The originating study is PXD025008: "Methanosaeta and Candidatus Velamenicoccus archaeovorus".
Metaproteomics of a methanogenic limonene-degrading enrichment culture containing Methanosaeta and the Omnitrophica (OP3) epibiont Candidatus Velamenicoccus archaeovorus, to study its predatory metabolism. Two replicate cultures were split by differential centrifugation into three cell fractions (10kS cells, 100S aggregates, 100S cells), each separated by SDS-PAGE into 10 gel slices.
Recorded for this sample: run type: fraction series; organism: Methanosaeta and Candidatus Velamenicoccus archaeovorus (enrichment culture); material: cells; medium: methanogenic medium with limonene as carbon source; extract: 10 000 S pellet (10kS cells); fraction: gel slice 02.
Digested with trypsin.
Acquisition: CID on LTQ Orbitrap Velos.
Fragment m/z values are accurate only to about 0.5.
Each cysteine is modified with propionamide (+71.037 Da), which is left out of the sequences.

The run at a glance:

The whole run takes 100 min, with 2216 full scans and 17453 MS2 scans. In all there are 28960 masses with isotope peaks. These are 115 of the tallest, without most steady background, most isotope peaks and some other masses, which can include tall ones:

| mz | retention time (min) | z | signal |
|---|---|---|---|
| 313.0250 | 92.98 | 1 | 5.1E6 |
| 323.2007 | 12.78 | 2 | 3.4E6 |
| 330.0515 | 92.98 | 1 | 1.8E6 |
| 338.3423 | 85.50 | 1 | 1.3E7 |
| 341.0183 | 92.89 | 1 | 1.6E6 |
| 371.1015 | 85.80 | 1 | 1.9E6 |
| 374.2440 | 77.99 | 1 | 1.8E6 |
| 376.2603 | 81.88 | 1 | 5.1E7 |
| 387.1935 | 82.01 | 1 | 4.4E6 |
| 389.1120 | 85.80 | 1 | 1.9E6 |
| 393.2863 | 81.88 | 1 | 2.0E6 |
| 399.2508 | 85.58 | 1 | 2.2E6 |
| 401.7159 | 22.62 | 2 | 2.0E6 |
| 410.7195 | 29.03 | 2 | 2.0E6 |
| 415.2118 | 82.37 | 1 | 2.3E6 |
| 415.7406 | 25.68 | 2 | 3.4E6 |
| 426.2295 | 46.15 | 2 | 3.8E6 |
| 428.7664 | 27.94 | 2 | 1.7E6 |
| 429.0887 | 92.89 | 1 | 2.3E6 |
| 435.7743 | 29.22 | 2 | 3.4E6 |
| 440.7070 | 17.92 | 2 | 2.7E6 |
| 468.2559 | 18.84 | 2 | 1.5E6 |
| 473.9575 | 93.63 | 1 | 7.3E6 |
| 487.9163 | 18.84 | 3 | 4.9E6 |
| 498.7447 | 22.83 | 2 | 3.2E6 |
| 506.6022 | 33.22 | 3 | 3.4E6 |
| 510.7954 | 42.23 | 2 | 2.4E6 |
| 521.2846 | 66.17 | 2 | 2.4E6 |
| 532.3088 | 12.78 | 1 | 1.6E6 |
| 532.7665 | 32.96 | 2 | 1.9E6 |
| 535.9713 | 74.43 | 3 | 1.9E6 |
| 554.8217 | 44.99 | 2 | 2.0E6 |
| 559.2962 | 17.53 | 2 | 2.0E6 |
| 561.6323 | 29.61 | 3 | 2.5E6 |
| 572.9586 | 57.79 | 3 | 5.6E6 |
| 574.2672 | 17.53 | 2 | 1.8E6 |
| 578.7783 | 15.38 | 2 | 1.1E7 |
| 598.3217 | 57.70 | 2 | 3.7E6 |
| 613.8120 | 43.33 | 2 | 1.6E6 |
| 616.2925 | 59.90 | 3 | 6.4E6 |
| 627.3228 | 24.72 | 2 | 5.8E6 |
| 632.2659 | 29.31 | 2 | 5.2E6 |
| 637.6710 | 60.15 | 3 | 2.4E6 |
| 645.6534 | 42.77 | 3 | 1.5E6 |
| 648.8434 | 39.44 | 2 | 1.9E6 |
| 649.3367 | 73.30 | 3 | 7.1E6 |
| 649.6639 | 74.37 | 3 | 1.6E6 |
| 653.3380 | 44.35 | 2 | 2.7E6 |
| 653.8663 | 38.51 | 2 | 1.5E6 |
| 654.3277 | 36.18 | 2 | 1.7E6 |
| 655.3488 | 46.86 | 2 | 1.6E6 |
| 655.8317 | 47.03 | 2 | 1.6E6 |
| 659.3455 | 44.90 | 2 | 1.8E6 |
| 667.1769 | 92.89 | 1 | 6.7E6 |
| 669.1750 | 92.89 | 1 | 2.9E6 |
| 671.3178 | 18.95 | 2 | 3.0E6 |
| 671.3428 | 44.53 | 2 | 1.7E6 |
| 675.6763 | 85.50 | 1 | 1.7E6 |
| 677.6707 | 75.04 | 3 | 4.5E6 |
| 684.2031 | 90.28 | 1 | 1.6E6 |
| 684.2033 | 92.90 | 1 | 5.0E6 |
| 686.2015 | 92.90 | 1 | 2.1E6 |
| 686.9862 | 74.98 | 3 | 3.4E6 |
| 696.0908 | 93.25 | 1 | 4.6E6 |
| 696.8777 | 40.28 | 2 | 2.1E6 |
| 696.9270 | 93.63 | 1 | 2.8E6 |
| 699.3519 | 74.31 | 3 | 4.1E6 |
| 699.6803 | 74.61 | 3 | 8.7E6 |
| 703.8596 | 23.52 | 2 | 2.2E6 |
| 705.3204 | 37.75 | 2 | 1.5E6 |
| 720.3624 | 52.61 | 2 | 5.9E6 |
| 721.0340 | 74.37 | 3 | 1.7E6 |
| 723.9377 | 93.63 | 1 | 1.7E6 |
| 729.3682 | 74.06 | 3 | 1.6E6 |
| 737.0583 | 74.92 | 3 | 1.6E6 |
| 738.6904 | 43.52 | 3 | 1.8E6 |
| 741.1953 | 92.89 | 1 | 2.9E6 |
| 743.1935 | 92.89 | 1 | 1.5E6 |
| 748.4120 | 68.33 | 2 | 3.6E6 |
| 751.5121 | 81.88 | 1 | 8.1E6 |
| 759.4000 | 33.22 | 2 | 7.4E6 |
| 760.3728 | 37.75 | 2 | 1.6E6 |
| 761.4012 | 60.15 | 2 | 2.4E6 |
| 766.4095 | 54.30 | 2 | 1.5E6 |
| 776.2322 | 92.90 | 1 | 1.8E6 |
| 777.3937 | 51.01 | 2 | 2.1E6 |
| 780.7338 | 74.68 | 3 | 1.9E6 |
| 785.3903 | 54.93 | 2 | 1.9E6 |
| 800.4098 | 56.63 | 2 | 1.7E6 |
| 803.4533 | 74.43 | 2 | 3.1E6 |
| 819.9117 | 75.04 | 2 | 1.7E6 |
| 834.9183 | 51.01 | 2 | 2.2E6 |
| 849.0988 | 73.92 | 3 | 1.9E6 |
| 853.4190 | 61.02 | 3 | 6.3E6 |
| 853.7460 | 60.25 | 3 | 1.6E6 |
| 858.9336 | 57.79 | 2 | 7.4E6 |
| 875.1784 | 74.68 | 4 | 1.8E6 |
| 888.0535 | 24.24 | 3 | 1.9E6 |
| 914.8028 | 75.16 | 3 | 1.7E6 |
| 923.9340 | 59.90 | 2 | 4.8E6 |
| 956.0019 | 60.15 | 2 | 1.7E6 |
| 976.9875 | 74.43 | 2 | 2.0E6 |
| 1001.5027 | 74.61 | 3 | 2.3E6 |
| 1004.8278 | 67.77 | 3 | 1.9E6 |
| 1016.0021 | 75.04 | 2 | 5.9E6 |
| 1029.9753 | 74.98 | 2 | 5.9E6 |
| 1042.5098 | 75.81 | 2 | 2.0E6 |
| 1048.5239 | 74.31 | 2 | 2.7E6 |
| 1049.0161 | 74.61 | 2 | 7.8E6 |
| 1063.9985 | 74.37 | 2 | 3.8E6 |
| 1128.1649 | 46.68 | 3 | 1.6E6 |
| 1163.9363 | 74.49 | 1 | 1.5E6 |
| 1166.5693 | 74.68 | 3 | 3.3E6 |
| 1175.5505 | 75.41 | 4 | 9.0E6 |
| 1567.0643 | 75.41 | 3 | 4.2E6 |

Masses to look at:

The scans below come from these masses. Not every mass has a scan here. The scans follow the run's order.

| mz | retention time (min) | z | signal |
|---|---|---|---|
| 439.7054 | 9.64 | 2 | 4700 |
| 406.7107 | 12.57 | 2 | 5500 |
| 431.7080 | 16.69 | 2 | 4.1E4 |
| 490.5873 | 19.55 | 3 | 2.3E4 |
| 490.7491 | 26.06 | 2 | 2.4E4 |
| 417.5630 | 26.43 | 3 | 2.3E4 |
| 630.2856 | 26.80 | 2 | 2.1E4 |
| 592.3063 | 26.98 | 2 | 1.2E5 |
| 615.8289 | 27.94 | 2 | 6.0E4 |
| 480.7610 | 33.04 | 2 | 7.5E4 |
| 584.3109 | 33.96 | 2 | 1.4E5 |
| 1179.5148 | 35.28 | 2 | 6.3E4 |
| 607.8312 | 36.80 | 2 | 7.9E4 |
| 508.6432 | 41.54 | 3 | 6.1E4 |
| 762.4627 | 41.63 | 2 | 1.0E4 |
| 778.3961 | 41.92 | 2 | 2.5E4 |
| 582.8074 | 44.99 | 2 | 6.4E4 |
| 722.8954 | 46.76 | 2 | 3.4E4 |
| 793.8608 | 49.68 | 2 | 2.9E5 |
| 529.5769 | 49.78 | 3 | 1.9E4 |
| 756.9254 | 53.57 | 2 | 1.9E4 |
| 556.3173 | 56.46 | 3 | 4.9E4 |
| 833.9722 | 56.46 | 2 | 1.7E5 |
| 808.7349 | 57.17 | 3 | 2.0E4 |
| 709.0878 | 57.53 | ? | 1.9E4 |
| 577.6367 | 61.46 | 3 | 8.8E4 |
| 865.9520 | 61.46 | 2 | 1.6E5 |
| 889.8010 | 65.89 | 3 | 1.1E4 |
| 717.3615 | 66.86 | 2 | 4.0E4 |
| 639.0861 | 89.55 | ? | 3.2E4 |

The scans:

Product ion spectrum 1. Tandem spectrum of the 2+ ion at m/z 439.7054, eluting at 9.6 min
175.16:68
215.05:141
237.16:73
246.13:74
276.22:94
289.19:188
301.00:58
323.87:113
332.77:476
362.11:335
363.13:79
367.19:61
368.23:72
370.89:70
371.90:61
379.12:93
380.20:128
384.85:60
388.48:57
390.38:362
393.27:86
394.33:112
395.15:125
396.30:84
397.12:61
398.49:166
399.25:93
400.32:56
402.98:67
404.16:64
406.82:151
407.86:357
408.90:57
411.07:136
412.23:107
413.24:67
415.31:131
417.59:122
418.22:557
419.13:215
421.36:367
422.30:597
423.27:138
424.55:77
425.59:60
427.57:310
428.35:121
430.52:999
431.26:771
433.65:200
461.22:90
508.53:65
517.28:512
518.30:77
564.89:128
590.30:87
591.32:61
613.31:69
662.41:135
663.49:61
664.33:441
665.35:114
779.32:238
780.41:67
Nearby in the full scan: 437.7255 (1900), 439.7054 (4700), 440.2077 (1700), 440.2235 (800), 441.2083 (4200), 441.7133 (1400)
Best candidate: VDM[Oxidation]VENR
Posterior probability: 99%
Fragment matches:
ion	m/z
y(1)	175.16
b(2)	215.05
y(2)	289.19
y(5)(2+)	332.77
b(3)	362.11
b(3) isotope	363.13
y(6)(2+)	390.38
y(3)	418.22
y(3) isotope	419.13
precursor-H2O(2+)	430.52
b(4)	461.22
y(4)	517.28
y(4) isotope	518.30
b(5)	590.30
y(5)	664.33
y(5) isotope	665.35
y(6)	779.32
y(6) isotope	780.41

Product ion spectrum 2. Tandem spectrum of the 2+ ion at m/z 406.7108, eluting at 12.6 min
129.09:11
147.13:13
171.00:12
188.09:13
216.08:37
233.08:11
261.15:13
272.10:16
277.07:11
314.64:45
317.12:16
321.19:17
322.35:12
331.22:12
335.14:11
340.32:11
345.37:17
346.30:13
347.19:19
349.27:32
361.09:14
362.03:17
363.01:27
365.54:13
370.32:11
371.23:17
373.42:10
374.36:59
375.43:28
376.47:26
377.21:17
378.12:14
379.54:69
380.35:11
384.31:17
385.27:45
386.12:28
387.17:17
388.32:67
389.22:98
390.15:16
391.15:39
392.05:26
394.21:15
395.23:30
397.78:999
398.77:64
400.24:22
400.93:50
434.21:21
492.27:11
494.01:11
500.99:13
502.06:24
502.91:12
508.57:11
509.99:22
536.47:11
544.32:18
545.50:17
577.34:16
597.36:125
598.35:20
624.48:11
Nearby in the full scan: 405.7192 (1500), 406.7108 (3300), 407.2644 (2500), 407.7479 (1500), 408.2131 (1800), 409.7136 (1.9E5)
Best candidate: NTYLSSK
Posterior probability: 50%
Fragment matches:
ion	m/z
precursor-H2O(2+)	397.78
y(4)	434.21
y(5)	597.36
y(5) isotope	598.35

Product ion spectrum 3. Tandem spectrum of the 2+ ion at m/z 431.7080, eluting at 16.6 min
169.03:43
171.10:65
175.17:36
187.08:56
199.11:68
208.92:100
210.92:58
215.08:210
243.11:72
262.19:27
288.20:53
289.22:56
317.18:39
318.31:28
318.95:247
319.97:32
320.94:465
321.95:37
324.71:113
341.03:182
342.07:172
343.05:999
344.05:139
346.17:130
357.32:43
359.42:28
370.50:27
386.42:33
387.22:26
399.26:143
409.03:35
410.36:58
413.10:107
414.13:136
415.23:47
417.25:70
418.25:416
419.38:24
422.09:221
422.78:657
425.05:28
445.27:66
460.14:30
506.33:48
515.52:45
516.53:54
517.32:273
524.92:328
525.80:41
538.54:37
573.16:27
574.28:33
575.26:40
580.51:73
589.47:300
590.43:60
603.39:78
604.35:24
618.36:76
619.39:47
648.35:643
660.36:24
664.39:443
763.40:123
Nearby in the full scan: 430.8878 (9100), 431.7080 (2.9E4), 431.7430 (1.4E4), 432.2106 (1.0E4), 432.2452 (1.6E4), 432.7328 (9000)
Compared with scan 1, this peptide measures about 15.99 Da lighter. The peaks in common include scan 1's b(2), y(1), y(2), y(3) and y(4). Moved by the same mass, divided by the ion's charge: scan 1's b(3) to 346.17, b(4) to 445.27, b(5) to 574.28, y(5) to 648.35, y(5)(2+) to 324.71.
Best candidate: VDMVENR
Posterior probability: 98%
Fragment matches:
ion	m/z
y(1)	175.17
a(2)	187.08
b(2)	215.08
y(2)	289.22
y(5)(2+)	324.71
b(3)	346.17
a(4)	417.25
y(3)	418.25
y(3) isotope	419.38
precursor-H2O(2+)	422.78
b(4)	445.27
y(4)	517.32
b(5)	574.28
y(5)	648.35
a(6)	660.36
y(6)	763.40

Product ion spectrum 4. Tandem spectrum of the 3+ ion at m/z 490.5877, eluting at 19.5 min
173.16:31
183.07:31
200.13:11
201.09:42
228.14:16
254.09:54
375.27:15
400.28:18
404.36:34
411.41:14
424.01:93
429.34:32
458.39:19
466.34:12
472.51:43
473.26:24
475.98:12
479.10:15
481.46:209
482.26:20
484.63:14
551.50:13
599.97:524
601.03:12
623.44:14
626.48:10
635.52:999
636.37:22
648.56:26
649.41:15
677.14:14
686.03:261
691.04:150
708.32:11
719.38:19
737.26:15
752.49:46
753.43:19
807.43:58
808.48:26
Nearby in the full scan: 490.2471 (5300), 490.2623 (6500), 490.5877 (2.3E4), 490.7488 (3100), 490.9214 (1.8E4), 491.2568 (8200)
Best candidate: VTAPDEPIEKNEK
Posterior probability: 99%
Fragment matches:
ion	m/z
a(2)	173.16
b(2)-H2O	183.07
b(2)	201.09
y(11)(3+)	424.01
y(7)(2+)	429.34
y(10)(2+)	599.97
y(11)(2+)	635.52
y(12)(2+)	686.03

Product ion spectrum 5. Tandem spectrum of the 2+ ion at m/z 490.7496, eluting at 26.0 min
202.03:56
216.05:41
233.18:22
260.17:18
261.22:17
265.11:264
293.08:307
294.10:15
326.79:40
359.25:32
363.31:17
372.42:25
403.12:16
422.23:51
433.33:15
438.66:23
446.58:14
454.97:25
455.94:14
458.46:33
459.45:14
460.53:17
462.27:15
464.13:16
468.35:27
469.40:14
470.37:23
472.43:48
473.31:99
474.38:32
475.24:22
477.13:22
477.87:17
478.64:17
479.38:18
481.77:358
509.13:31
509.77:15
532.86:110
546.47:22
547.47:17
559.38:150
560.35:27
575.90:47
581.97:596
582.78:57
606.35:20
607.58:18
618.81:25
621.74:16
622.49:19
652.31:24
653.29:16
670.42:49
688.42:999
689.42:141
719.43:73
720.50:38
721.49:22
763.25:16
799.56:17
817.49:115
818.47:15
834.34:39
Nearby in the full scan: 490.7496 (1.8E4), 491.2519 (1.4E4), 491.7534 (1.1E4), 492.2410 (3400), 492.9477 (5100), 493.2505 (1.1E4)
Best candidate: YEEAEVLK
Posterior probability: 99%
Fragment matches:
ion	m/z
a(2)	265.11
b(2)	293.08
y(3)	359.25
b(3)	422.23
y(4)-H2O	470.37
precursor-H2O(2+)	481.77
y(5)	559.38
y(5) isotope	560.35
y(6)-H2O	670.42
y(6)	688.42
y(6) isotope	689.42
y(7)	817.49
y(7) isotope	818.47
b(7)	834.34

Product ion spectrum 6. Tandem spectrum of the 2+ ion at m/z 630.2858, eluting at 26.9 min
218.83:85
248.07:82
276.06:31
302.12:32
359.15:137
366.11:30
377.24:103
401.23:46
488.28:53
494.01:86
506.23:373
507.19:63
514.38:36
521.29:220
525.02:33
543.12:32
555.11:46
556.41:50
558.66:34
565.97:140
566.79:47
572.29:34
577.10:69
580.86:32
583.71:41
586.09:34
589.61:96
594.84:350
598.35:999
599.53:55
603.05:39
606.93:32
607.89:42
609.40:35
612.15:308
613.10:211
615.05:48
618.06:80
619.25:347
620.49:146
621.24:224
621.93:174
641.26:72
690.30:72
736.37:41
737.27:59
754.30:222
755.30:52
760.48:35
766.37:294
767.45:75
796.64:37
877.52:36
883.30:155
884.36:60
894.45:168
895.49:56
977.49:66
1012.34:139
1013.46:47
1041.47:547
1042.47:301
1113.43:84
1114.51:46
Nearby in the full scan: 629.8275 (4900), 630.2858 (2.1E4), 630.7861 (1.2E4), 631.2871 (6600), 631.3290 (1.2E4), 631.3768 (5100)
Best candidate: AM[Oxidation]M[Oxidation]QFLEETK
Posterior probability: 99%
Fragment matches:
ion	m/z
y(2)	248.07
y(3)-H2O	359.15
b(3)	366.11
y(3)	377.24
y(4)-H2O	488.28
b(4)	494.01
y(4)	506.23
y(4) isotope	507.19
y(8)(2+)	521.29
y(9)(2+)	594.84
y(5)	619.25
precursor-H2O(2+)	621.24
b(5)	641.26
b(6)-H2O	736.37
b(6)-NH3	737.27
b(6)	754.30
b(6) isotope	755.30
y(6)	766.37
y(6) isotope	767.45
b(7)	883.30
b(7) isotope	884.36
y(7)	894.45
y(7) isotope	895.49
b(8)	1012.34
b(8) isotope	1013.46
y(8)	1041.47
y(8) isotope	1042.47
b(9)	1113.43
b(9) isotope	1114.51

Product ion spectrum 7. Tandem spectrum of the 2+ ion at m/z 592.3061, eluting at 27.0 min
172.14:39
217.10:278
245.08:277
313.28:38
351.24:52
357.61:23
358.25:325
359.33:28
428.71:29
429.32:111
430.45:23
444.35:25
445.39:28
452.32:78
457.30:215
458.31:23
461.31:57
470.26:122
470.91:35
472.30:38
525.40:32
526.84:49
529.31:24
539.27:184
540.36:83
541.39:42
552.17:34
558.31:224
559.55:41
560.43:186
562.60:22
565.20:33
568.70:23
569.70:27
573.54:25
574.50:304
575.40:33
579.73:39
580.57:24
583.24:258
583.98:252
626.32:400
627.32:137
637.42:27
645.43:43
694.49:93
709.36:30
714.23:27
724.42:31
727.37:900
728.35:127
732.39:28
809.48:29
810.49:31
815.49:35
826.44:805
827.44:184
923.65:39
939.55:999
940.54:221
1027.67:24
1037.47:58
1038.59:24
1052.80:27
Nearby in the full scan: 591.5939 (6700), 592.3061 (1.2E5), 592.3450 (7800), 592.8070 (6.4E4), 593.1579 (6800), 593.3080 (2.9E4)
Best candidate: MIIVTSSTGM[Oxidation]K
Posterior probability: 99%
Fragment matches:
ion	m/z
a(2)	217.10
b(2)	245.08
y(3)	351.24
b(3)	358.25
b(3) isotope	359.33
a(4)	429.32
y(4)	452.32
b(4)	457.30
b(4) isotope	458.31
y(9)(2+)	470.26
y(10)(2+)	526.84
y(5)	539.27
b(5)	558.31
precursor-H2O(2+)	583.24
y(6)	626.32
y(6) isotope	627.32
b(6)	645.43
y(7)-H2O	709.36
y(7)	727.37
y(7) isotope	728.35
b(7)	732.39
y(8)-NH3	809.48
b(8)-H2O	815.49
y(8)	826.44
y(8) isotope	827.44
y(9)	939.55
y(9) isotope	940.54
b(10)	1037.47
b(10) isotope	1038.59

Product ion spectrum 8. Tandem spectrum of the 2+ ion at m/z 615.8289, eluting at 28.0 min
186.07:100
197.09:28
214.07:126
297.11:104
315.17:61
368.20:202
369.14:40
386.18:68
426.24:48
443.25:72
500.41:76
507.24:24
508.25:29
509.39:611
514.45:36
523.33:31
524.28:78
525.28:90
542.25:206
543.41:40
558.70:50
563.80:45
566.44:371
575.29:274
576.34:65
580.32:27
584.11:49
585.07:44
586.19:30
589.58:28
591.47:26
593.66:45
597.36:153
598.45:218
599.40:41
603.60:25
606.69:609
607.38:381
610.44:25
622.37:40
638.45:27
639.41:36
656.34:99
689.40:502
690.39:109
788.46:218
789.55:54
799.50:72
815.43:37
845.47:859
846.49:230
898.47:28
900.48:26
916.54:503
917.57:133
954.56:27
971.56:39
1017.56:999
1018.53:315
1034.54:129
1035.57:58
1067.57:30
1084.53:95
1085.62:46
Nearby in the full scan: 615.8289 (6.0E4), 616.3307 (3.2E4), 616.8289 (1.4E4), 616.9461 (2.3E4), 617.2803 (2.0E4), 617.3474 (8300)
Best candidate: NVTAGVNPM[Oxidation]ALK
Posterior probability: 99%
Fragment matches:
ion	m/z
a(2)	186.07
b(2)-NH3	197.09
b(2)	214.07
b(3)-H2O	297.11
b(3)	315.17
b(4)-H2O	368.20
b(4)	386.18
b(5)-NH3	426.24
b(5)	443.25
y(10)(2+)	509.39
b(6)-H2O	524.28
b(6)-NH3	525.28
b(6)	542.25
b(6) isotope	543.41
y(5)	575.29
y(5) isotope	576.34
precursor-H2O(2+)	606.69
b(7)-H2O	638.45
b(7)-NH3	639.41
b(7)	656.34
y(6)	689.40
y(6) isotope	690.39
y(7)	788.46
y(7) isotope	789.55
y(8)	845.47
y(8) isotope	846.49
y(9)-H2O	898.47
b(9)	900.48
y(9)	916.54
y(9) isotope	917.57
b(10)	971.56
y(10)	1017.56
y(10) isotope	1018.53
b(11)-NH3	1067.57
b(11)	1084.53
b(11) isotope	1085.62

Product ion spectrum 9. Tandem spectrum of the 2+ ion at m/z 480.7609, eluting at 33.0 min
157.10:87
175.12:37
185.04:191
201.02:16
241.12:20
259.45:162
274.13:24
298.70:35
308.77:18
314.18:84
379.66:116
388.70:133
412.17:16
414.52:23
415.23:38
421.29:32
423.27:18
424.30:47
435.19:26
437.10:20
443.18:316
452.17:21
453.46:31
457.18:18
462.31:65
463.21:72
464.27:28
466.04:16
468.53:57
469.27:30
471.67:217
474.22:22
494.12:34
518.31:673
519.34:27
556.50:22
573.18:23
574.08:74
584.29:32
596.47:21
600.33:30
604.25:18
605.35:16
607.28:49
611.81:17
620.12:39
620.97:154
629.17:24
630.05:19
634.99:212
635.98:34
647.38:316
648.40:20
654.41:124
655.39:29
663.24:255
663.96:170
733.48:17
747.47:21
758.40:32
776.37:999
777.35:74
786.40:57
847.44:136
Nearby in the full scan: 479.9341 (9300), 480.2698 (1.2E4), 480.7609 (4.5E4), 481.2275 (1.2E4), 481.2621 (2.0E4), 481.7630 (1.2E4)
Best candidate: LAEEPFVR
Posterior probability: 99%
Fragment matches:
ion	m/z
a(2) or y(1)-H2O	157.10
y(1)	175.12
b(2)	185.04
y(2)	274.13
b(3)	314.18
y(6)-H2O(2+)	379.66
y(6)(2+)	388.70
y(3)	421.29
y(7)(2+)	424.30
b(4)	443.18
precursor-H2O(2+)	471.67
y(4)	518.31
y(4) isotope	519.34
y(5)	647.38
y(5) isotope	648.40
y(6)	776.37
y(6) isotope	777.35
b(7)	786.40
y(7)	847.44

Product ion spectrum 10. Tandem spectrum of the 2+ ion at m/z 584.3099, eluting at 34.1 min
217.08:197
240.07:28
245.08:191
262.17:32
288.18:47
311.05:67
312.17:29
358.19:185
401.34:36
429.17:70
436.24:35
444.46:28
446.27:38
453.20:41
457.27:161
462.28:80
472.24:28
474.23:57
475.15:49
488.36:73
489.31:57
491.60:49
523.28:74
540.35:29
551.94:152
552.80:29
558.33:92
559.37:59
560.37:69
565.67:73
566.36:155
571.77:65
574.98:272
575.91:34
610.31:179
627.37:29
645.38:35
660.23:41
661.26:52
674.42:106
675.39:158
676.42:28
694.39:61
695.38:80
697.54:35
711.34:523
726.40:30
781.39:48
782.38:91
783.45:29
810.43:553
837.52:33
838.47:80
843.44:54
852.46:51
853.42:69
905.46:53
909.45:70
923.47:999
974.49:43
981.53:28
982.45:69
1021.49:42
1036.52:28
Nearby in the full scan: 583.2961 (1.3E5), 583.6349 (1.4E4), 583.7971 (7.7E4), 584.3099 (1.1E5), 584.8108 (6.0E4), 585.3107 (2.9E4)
Relative to scan 7, the neutral mass is about 15.99 Da lighter. The peaks in common include scan 7's b(2), b(3), b(4), b(5) and b(6). Shifted by that mass: scan 7's b(10) to 1021.49, y(4) to 436.24, y(5) to 523.28, y(6) to 610.31, y(7) to 711.34.
Best candidate: MIIVTSSTGMK
Posterior probability: 99%
Fragment matches:
ion	m/z
a(2)	217.08
b(2)	245.08
y(5)(2+)	262.17
b(3)	358.19
y(4)	436.24
b(4)	457.27
y(9)(2+)	462.28
y(5)	523.28
b(5)-H2O	540.35
b(5)	558.33
y(6)	610.31
b(6)-H2O	627.37
b(6)	645.38
y(7)-NH3	694.39
y(7)	711.34
y(8)	810.43
y(9)-H2O	905.46
y(9)	923.47
b(10)	1021.49
y(10)	1036.52

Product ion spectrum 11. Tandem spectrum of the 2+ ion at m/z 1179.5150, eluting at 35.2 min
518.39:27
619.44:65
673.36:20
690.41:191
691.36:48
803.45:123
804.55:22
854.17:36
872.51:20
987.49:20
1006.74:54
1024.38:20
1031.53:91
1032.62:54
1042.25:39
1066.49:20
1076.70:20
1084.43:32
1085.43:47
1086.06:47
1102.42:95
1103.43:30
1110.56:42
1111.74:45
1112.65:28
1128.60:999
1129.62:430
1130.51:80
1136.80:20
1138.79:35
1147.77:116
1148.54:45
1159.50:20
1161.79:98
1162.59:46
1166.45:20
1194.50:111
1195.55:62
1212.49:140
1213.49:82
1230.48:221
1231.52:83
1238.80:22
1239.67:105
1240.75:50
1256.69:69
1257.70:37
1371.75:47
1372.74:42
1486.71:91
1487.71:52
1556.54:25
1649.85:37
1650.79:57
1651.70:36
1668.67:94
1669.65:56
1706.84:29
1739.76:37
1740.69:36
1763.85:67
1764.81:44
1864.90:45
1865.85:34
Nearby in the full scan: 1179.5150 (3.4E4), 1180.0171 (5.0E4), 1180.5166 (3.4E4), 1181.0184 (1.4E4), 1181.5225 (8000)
Best candidate: unidentified

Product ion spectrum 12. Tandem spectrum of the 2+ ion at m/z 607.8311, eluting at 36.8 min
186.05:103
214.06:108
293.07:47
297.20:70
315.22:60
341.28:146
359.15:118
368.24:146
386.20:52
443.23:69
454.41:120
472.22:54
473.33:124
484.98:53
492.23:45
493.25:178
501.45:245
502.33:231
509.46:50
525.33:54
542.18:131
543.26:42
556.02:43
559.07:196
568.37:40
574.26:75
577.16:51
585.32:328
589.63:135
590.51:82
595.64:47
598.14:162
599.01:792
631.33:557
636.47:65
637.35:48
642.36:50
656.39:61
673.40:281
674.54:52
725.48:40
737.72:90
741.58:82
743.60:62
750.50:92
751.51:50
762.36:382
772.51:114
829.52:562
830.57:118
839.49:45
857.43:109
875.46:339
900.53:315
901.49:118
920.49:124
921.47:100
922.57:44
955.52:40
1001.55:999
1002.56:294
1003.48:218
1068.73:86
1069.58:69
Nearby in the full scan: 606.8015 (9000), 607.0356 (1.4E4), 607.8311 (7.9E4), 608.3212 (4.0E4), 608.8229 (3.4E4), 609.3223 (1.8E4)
Against scan 8, the neutral mass is about 16.00 Da lighter. Shared peaks include scan 8's b(2), b(3), b(4) and b(5). Moved by the same mass: that scan's b(10) to 955.52, y(6) to 673.40, y(7) to 772.51, y(8) to 829.52, y(9) to 900.53.
Best candidate: NVTAGVNPMALK
Posterior probability: 99%
Fragment matches:
ion	m/z
a(2)	186.05
b(2)	214.06
b(3)-H2O	297.20
b(3)	315.22
b(4)-H2O	368.24
b(4)	386.20
b(5)	443.23
y(10)(2+)	501.45
b(6)-NH3	525.33
precursor-H2O(2+)	599.01
y(6)	673.40
y(6) isotope	674.54
a(8)	725.48
y(7)	772.51
y(8)	829.52
y(8) isotope	830.57
y(9)	900.53
y(9) isotope	901.49
b(10)	955.52
y(10)	1001.55
y(10) isotope	1002.56

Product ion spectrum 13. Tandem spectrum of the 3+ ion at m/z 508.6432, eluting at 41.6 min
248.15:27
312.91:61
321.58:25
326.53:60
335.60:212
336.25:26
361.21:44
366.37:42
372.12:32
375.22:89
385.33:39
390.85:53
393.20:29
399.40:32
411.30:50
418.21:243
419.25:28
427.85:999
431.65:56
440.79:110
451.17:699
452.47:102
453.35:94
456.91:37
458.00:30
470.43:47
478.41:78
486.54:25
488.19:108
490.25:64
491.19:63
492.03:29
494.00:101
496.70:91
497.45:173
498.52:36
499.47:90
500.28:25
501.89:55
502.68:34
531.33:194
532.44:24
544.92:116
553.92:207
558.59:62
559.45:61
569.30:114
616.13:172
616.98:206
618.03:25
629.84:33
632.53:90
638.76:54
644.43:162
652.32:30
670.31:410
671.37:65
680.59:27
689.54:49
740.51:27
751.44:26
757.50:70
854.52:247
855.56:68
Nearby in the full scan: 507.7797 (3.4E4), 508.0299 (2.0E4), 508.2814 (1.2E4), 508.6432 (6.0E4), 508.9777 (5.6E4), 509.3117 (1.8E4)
Best candidate: GGKPASATPLLLGITK
Posterior probability: 99%
Fragment matches:
ion	m/z
y(2)	248.15
b(8)(2+)	335.60
y(3)	361.21
b(9)-H2O(2+)	375.22
b(5)-H2O	393.20
b(5)	411.30
y(4)	418.21
y(4) isotope	419.25
y(8)(2+)	427.85
b(10)(2+)	440.79
y(9)(2+)	478.41
b(11)(2+)	497.45
y(5)	531.33
y(5) isotope	532.44
b(12)-H2O(2+)	544.92
b(12)(2+)	553.92
b(7)	569.30
y(13)-H2O(2+)	632.53
y(6)	644.43
b(8)-H2O	652.32
b(8)	670.31
b(8) isotope	671.37
b(15)(2+)	689.54
y(7)-NH3	740.51
y(7)	757.50
y(8)	854.52
y(8) isotope	855.56

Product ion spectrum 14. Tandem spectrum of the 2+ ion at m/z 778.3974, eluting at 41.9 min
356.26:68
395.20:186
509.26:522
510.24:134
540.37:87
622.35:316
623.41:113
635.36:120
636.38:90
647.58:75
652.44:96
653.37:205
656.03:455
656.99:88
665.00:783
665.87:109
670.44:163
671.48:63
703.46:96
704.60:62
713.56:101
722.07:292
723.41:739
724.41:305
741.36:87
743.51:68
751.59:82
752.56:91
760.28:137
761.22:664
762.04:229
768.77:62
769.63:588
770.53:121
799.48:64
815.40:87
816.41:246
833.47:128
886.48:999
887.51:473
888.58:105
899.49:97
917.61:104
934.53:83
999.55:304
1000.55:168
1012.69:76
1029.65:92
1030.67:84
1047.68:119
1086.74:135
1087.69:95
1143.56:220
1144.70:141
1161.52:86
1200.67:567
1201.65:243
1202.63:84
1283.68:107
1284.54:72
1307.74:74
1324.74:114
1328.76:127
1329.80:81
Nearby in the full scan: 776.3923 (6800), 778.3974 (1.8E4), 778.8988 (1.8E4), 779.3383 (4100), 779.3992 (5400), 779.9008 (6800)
Best candidate: INQGGSLYTLNYGR
Posterior probability: 99%
Fragment matches:
ion	m/z
b(3)	356.26
y(3) or b(4)-H2O	395.20
y(4)	509.26
y(4) isotope	510.24
y(5)	622.35
y(5) isotope	623.41
b(7)-H2O	652.44
b(7)-NH3	653.37
y(12)-H2O(2+)	656.03
y(12)(2+)	665.00
b(7)	670.44
b(7) isotope	671.48
y(13)(2+)	722.07
y(6)	723.41
y(6) isotope	724.41
precursor-H2O(2+)	769.63
b(8)-H2O	815.40
b(8)-NH3	816.41
b(8)	833.47
y(7)	886.48
y(7) isotope	887.51
b(9)	934.53
y(8)	999.55
y(8) isotope	1000.55
b(10)-H2O	1029.65
b(10)	1047.68
y(10)	1143.56
y(10) isotope	1144.70
b(11)	1161.52
y(11)	1200.67
y(11) isotope	1201.65
b(12)-NH3	1307.74
b(12)	1324.74
y(12)	1328.76
y(12) isotope	1329.80

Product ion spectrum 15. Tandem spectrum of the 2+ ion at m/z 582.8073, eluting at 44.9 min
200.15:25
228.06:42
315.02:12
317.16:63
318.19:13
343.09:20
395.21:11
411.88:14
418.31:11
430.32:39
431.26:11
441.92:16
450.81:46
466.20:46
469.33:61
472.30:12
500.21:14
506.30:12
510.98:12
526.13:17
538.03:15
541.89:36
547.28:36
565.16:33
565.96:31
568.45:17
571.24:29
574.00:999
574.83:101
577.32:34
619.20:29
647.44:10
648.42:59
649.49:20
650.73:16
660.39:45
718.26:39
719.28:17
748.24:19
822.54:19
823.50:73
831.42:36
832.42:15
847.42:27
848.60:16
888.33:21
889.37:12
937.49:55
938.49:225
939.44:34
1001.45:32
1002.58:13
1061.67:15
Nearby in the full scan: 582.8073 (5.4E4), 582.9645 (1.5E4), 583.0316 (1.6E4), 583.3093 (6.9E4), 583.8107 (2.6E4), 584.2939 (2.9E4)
Best candidate: QVDCAFIGLK
Posterior probability: 99%
Fragment matches:
ion	m/z
a(2)	200.15
b(2)	228.06
y(3)	317.16
b(3)	343.09
y(4)	430.32
y(4) isotope	431.26
y(8)(2+)	469.33
b(5)-NH3	571.24
precursor-H2O(2+)	574.00
y(5)	577.32
y(6)	648.42
y(6) isotope	649.49
b(6)-NH3	718.26
b(6)-NH3 isotope	719.28
b(7)-NH3	831.42
b(7)-NH3 isotope	832.42
b(8)-NH3	888.33
b(8)-NH3 isotope	889.37
y(8)	937.49
b(9)-NH3	1001.45
b(9)-NH3 isotope	1002.58

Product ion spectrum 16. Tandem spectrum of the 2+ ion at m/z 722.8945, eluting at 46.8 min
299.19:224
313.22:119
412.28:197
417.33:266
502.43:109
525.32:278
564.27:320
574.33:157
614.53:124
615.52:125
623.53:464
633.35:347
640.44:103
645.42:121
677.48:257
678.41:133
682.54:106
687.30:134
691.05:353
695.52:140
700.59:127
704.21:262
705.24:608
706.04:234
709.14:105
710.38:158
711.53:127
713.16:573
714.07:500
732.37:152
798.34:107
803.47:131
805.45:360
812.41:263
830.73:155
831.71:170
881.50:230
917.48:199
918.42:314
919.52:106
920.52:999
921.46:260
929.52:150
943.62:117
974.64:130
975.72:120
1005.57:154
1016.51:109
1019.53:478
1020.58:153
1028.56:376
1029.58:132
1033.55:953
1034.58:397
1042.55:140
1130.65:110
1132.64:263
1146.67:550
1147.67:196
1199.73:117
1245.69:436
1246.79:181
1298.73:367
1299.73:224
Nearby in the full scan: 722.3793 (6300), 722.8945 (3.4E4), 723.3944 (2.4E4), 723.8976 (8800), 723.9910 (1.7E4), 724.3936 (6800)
Best candidate: AQLLTDAVMVQGAK
Posterior probability: 99%
Fragment matches:
ion	m/z
b(3)	313.22
y(5)	502.43
y(12)(2+)	623.53
y(6)	633.35
y(7)	732.37
y(8)	803.47
b(8)	812.41
y(9)	918.42
y(9) isotope	919.52
b(9)	943.62
y(10)	1019.53
y(10) isotope	1020.58
b(10)	1042.55
y(11)	1132.64
y(12)	1245.69
y(12) isotope	1246.79
b(13)	1298.73
b(13) isotope	1299.73

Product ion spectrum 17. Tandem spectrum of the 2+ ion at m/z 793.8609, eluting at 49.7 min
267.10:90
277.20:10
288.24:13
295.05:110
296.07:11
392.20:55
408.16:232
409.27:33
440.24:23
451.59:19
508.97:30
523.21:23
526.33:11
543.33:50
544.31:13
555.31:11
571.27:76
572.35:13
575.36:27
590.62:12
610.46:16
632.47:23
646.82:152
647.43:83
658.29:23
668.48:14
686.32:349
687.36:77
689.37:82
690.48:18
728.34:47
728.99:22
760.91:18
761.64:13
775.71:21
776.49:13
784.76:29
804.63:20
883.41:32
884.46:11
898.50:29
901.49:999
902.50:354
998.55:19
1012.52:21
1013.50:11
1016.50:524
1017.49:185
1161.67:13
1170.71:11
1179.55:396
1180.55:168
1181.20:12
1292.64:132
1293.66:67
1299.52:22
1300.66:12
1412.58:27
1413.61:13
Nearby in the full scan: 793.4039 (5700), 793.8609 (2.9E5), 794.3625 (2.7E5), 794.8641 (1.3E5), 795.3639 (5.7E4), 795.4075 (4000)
Best candidate: MYLYDPDGGGTELR
Posterior probability: 99%
Fragment matches:
ion	m/z
a(2)	267.10
y(2)	288.24
b(2)	295.05
b(3)	408.16
b(3) isotope	409.27
y(10)(2+)	508.97
a(4)	543.33
b(4)	571.27
b(4) isotope	572.35
y(5)	575.36
y(6)	632.47
y(12)(2+)	646.82
a(5)	658.29
b(5)	686.32
b(5) isotope	687.36
y(7)	689.37
y(7) isotope	690.48
y(13)(2+)	728.34
y(9)-H2O	883.41
b(7)	898.50
y(9)	901.49
y(9) isotope	902.50
b(9)	1012.52
b(9) isotope	1013.50
y(10)	1016.50
y(10) isotope	1017.49
y(11)	1179.55
y(11) isotope	1180.55
y(12)	1292.64
y(12) isotope	1293.66
b(12)	1299.52
b(12) isotope	1300.66
b(13)	1412.58
b(13) isotope	1413.61

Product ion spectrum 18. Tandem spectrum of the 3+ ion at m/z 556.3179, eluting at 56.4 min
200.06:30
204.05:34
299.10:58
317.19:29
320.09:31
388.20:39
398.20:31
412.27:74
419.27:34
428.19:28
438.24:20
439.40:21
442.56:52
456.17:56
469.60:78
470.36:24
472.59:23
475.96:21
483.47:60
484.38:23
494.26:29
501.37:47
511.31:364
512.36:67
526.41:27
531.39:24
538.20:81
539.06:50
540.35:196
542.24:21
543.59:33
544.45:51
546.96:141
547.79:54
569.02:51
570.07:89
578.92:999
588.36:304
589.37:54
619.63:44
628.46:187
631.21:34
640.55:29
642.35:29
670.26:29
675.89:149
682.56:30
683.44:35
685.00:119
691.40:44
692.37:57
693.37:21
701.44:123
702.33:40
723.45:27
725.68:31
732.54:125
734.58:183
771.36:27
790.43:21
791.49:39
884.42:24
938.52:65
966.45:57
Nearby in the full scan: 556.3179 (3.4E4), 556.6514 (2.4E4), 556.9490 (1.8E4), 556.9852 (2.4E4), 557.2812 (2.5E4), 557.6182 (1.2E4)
Best candidate: AQVIVPDDQLSLAIGK
Posterior probability: 99%
Fragment matches:
ion	m/z
b(2)	200.06
y(2)	204.05
y(3)	317.19
y(4)	388.20
b(4)	412.27
b(5)-NH3	494.26
y(5)	501.37
b(5)	511.31
b(5) isotope	512.36
b(10)(2+)	540.35
y(11)-H2O(2+)	570.07
y(11)(2+)	578.92
y(6)	588.36
y(6) isotope	589.37
y(12)(2+)	628.46
b(13)(2+) or y(13)-H2O(2+)	675.89
y(7)-H2O	683.44
y(13)(2+)	685.00
y(7)	701.44
y(7) isotope	702.33
b(14)(2+)	732.54
y(14)(2+)	734.58
b(9)	966.45

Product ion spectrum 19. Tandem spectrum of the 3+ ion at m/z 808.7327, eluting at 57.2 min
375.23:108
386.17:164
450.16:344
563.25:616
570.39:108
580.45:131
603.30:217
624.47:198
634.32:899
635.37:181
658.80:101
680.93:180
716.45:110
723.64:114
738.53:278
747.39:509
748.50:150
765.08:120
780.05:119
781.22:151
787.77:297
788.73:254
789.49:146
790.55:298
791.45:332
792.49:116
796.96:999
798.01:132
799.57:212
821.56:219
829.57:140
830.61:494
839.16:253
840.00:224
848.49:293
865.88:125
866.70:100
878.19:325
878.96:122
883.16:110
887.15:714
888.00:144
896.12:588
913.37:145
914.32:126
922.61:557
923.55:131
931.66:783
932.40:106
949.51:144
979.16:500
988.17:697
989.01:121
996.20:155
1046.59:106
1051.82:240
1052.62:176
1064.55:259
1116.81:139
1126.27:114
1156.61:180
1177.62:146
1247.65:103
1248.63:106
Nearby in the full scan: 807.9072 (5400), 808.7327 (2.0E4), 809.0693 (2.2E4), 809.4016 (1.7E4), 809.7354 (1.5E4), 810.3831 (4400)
Best candidate: YIHM[Oxidation]GLTSNDVLDTTLALQM[Oxidation]R
Posterior probability: 99%
Fragment matches:
ion	m/z
a(3)	386.17
y(3)	450.16
y(4)	563.25
b(11)(2+)	624.47
y(5)	634.32
y(5) isotope	635.37
b(12)(2+)	680.93
b(13)(2+)	738.53
y(6)	747.39
y(6) isotope	748.50
y(14)(2+)	796.96
b(15)-H2O(2+)	830.61
y(7)	848.49
b(16)-H2O(2+)	887.15
b(16)(2+)	896.12
b(17)-H2O(2+)	922.61
b(17)(2+)	931.66
y(17)(2+) or y(8)-NH3	932.40
y(8)	949.51
b(18)-H2O(2+)	979.16
b(18)(2+)	988.17
y(9)	1064.55
y(10)	1177.62
b(11)	1247.65

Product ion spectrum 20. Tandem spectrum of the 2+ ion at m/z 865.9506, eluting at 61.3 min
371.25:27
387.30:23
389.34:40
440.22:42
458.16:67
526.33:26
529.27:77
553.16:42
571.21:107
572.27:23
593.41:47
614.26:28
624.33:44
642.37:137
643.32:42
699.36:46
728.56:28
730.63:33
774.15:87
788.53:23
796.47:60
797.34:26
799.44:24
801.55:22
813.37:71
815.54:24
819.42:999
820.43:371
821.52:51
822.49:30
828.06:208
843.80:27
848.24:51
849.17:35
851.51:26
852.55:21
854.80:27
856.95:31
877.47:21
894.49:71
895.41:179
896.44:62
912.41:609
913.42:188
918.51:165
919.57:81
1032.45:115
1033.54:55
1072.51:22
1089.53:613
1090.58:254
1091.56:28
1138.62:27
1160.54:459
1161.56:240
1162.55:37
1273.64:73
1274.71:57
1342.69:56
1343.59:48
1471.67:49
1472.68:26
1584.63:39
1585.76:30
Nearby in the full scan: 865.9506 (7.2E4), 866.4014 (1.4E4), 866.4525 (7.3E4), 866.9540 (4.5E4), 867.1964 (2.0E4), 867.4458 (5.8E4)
Best candidate: AISDAIAGNVPEGFELK
Posterior probability: 99%
Fragment matches:
ion	m/z
y(3)-H2O	371.25
b(4)	387.30
y(3)	389.34
b(5)-H2O	440.22
b(5)	458.16
b(6)	571.21
b(6) isotope	572.27
y(5)	593.41
a(7)	614.26
b(7)-H2O	624.33
b(7)	642.37
b(7) isotope	643.32
b(8)	699.36
y(15)(2+)	774.15
b(9)-NH3	796.47
b(9)-NH3 isotope	797.34
b(9)	813.37
y(7)	819.42
y(7) isotope	820.43
precursor-H2O(2+)	856.95
b(10)-H2O	894.49
b(10)-NH3	895.41
b(10)-NH3 isotope	896.44
b(10)	912.41
b(10) isotope	913.42
y(8)	918.51
y(8) isotope	919.57
y(9)	1032.45
y(9) isotope	1033.54
y(10)-NH3	1072.51
y(10)	1089.53
y(10) isotope	1090.58
b(12)	1138.62
y(11)	1160.54
y(11) isotope	1161.56
y(12)	1273.64
y(12) isotope	1274.71
b(14)	1342.69
b(14) isotope	1343.59
b(15)	1471.67
b(15) isotope	1472.68
b(16)	1584.63
b(16) isotope	1585.76

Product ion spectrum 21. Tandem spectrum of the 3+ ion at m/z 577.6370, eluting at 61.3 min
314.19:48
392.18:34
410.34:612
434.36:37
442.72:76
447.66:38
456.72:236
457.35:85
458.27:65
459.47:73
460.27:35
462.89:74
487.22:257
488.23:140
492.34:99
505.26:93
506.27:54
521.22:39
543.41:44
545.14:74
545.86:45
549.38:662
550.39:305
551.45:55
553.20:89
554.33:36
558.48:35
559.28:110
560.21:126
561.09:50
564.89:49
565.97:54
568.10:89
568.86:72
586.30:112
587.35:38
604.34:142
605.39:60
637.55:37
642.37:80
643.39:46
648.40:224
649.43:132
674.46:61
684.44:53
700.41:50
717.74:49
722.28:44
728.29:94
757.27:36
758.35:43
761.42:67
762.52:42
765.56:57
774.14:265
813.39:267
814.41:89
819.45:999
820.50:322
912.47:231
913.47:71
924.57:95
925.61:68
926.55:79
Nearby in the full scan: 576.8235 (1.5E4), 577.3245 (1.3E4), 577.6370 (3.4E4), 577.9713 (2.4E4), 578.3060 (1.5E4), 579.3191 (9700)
The same neutral mass as scan 20, at another charge and at about the same time. Shared peaks include scan 20's b(7), b(9), b(10), y(7) and y(15)(2+).
Best candidate: AISDAIAGNVPEGFELK
Posterior probability: 90%
Fragment matches:
ion	m/z
y(7)(2+)	410.34
b(10)(2+)	456.72
b(11)(2+)	505.26
b(6)-H2O	553.20
b(6)-H2O isotope	554.33
y(12)(2+)	637.55
b(7)	642.37
y(6)	722.28
y(15)(2+)	774.14
b(9)	813.39
b(9) isotope	814.41
y(7)	819.45
y(7) isotope	820.50
b(10)	912.47
b(10) isotope	913.47

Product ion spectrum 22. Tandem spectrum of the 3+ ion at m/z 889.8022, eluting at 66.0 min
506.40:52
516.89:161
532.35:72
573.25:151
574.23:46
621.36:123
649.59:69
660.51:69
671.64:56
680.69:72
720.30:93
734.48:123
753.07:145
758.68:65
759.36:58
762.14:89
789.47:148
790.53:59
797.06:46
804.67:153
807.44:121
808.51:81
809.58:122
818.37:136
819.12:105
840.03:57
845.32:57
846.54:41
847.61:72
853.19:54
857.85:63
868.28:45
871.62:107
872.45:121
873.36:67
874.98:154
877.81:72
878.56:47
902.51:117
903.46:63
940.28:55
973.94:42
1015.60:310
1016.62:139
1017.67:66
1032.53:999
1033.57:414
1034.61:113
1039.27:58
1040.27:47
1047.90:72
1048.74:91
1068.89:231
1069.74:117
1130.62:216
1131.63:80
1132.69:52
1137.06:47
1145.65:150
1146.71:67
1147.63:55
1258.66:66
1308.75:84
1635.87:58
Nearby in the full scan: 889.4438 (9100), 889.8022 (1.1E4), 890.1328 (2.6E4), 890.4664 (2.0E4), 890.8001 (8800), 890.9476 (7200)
Best candidate: [Gln->pyro-Glu]-QGIIHGAELLDKTYLPQSFPSGQGK
Posterior probability: 90%
Fragment matches:
ion	m/z
y(10)(2+)	516.89
b(5)	532.35
y(6)	573.25
y(6) isotope	574.23
b(7)	660.51
b(13)(2+)	680.69
y(7)	720.30
b(14)(2+)	762.14
b(8)	789.47
b(8) isotope	790.53
y(8)	807.44
y(8) isotope	808.51
b(15)-H2O(2+)	809.58
b(9)	902.51
b(9) isotope	903.46
y(17)(2+)	940.28
b(10)	1015.60
b(10) isotope	1016.62
y(10)	1032.53
y(10) isotope	1033.57
y(20)(2+)	1068.89
b(11)	1130.62
b(11) isotope	1131.63
y(21)(2+)	1137.06
y(11)	1145.65
y(11) isotope	1146.71
b(12)	1258.66
y(12)	1308.75
b(15)	1635.87

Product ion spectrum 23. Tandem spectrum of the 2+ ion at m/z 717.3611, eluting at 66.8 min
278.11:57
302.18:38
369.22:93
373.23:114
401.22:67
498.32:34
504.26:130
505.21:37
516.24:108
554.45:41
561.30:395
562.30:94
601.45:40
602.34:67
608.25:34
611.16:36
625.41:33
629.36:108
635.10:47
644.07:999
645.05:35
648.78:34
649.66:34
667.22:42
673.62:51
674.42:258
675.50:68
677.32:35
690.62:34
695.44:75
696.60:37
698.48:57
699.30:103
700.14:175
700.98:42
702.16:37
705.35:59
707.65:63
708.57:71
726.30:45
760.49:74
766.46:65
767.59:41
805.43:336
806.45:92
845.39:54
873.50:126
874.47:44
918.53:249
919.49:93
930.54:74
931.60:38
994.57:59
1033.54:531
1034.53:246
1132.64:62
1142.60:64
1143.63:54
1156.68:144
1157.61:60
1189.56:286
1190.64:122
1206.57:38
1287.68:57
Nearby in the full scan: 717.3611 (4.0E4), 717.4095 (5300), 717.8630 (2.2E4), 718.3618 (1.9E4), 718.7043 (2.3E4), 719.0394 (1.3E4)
Best candidate: FPGVDIMLGPEMK
Posterior probability: 99%
Fragment matches:
ion	m/z
y(2)	278.11
b(3)	302.18
a(4)	373.23
b(4)	401.22
b(5)-H2O	498.32
y(4)	504.26
y(4) isotope	505.21
b(5)	516.24
y(5)	561.30
y(5) isotope	562.30
b(6)	629.36
y(12)(2+)	644.07
y(6)	674.42
y(6) isotope	675.50
precursor-H2O(2+)	708.57
b(7)	760.49
y(7)	805.43
y(7) isotope	806.45
b(8)	873.50
b(8) isotope	874.47
y(8)	918.53
y(8) isotope	919.49
b(9)	930.54
b(9) isotope	931.60
y(9)	1033.54
y(9) isotope	1034.53
y(10)	1132.64
b(11)	1156.68
b(11) isotope	1157.61
y(11)	1189.56
y(11) isotope	1190.64
b(12)	1287.68

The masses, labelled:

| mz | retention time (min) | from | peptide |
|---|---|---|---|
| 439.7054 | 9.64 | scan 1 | VDM[Oxidation]VENR |
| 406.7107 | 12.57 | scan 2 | NTYLSSK (only a guess) |
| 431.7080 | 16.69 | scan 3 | VDMVENR |
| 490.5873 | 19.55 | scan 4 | VTAPDEPIEKNEK |
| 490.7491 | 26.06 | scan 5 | YEEAEVLK |
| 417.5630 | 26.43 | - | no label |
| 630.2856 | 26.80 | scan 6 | AM[Oxidation]M[Oxidation]QFLEETK |
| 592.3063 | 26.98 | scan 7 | MIIVTSSTGM[Oxidation]K |
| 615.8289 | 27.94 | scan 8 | NVTAGVNPM[Oxidation]ALK |
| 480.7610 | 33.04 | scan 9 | LAEEPFVR |
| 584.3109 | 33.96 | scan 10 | MIIVTSSTGMK |
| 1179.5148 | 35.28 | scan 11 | no label |
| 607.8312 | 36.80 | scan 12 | NVTAGVNPMALK |
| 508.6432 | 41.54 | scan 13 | GGKPASATPLLLGITK |
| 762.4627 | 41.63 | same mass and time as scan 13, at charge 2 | GGKPASATPLLLGITK |
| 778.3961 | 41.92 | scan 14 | INQGGSLYTLNYGR |
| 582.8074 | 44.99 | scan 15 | QVDCAFIGLK |
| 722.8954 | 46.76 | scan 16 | AQLLTDAVMVQGAK |
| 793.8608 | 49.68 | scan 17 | MYLYDPDGGGTELR |
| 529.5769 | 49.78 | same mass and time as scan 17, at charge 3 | MYLYDPDGGGTELR |
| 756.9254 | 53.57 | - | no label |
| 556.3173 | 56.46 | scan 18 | AQVIVPDDQLSLAIGK |
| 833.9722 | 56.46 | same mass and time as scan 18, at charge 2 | AQVIVPDDQLSLAIGK |
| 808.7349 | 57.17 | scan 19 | YIHM[Oxidation]GLTSNDVLDTTLALQM[Oxidation]R |
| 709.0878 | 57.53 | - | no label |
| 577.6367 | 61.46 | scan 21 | AISDAIAGNVPEGFELK |
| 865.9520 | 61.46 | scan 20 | AISDAIAGNVPEGFELK |
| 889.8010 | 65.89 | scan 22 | [Gln->pyro-Glu]-QGIIHGAELLDKTYLPQSFPSGQGK |
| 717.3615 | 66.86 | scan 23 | FPGVDIMLGPEMK |
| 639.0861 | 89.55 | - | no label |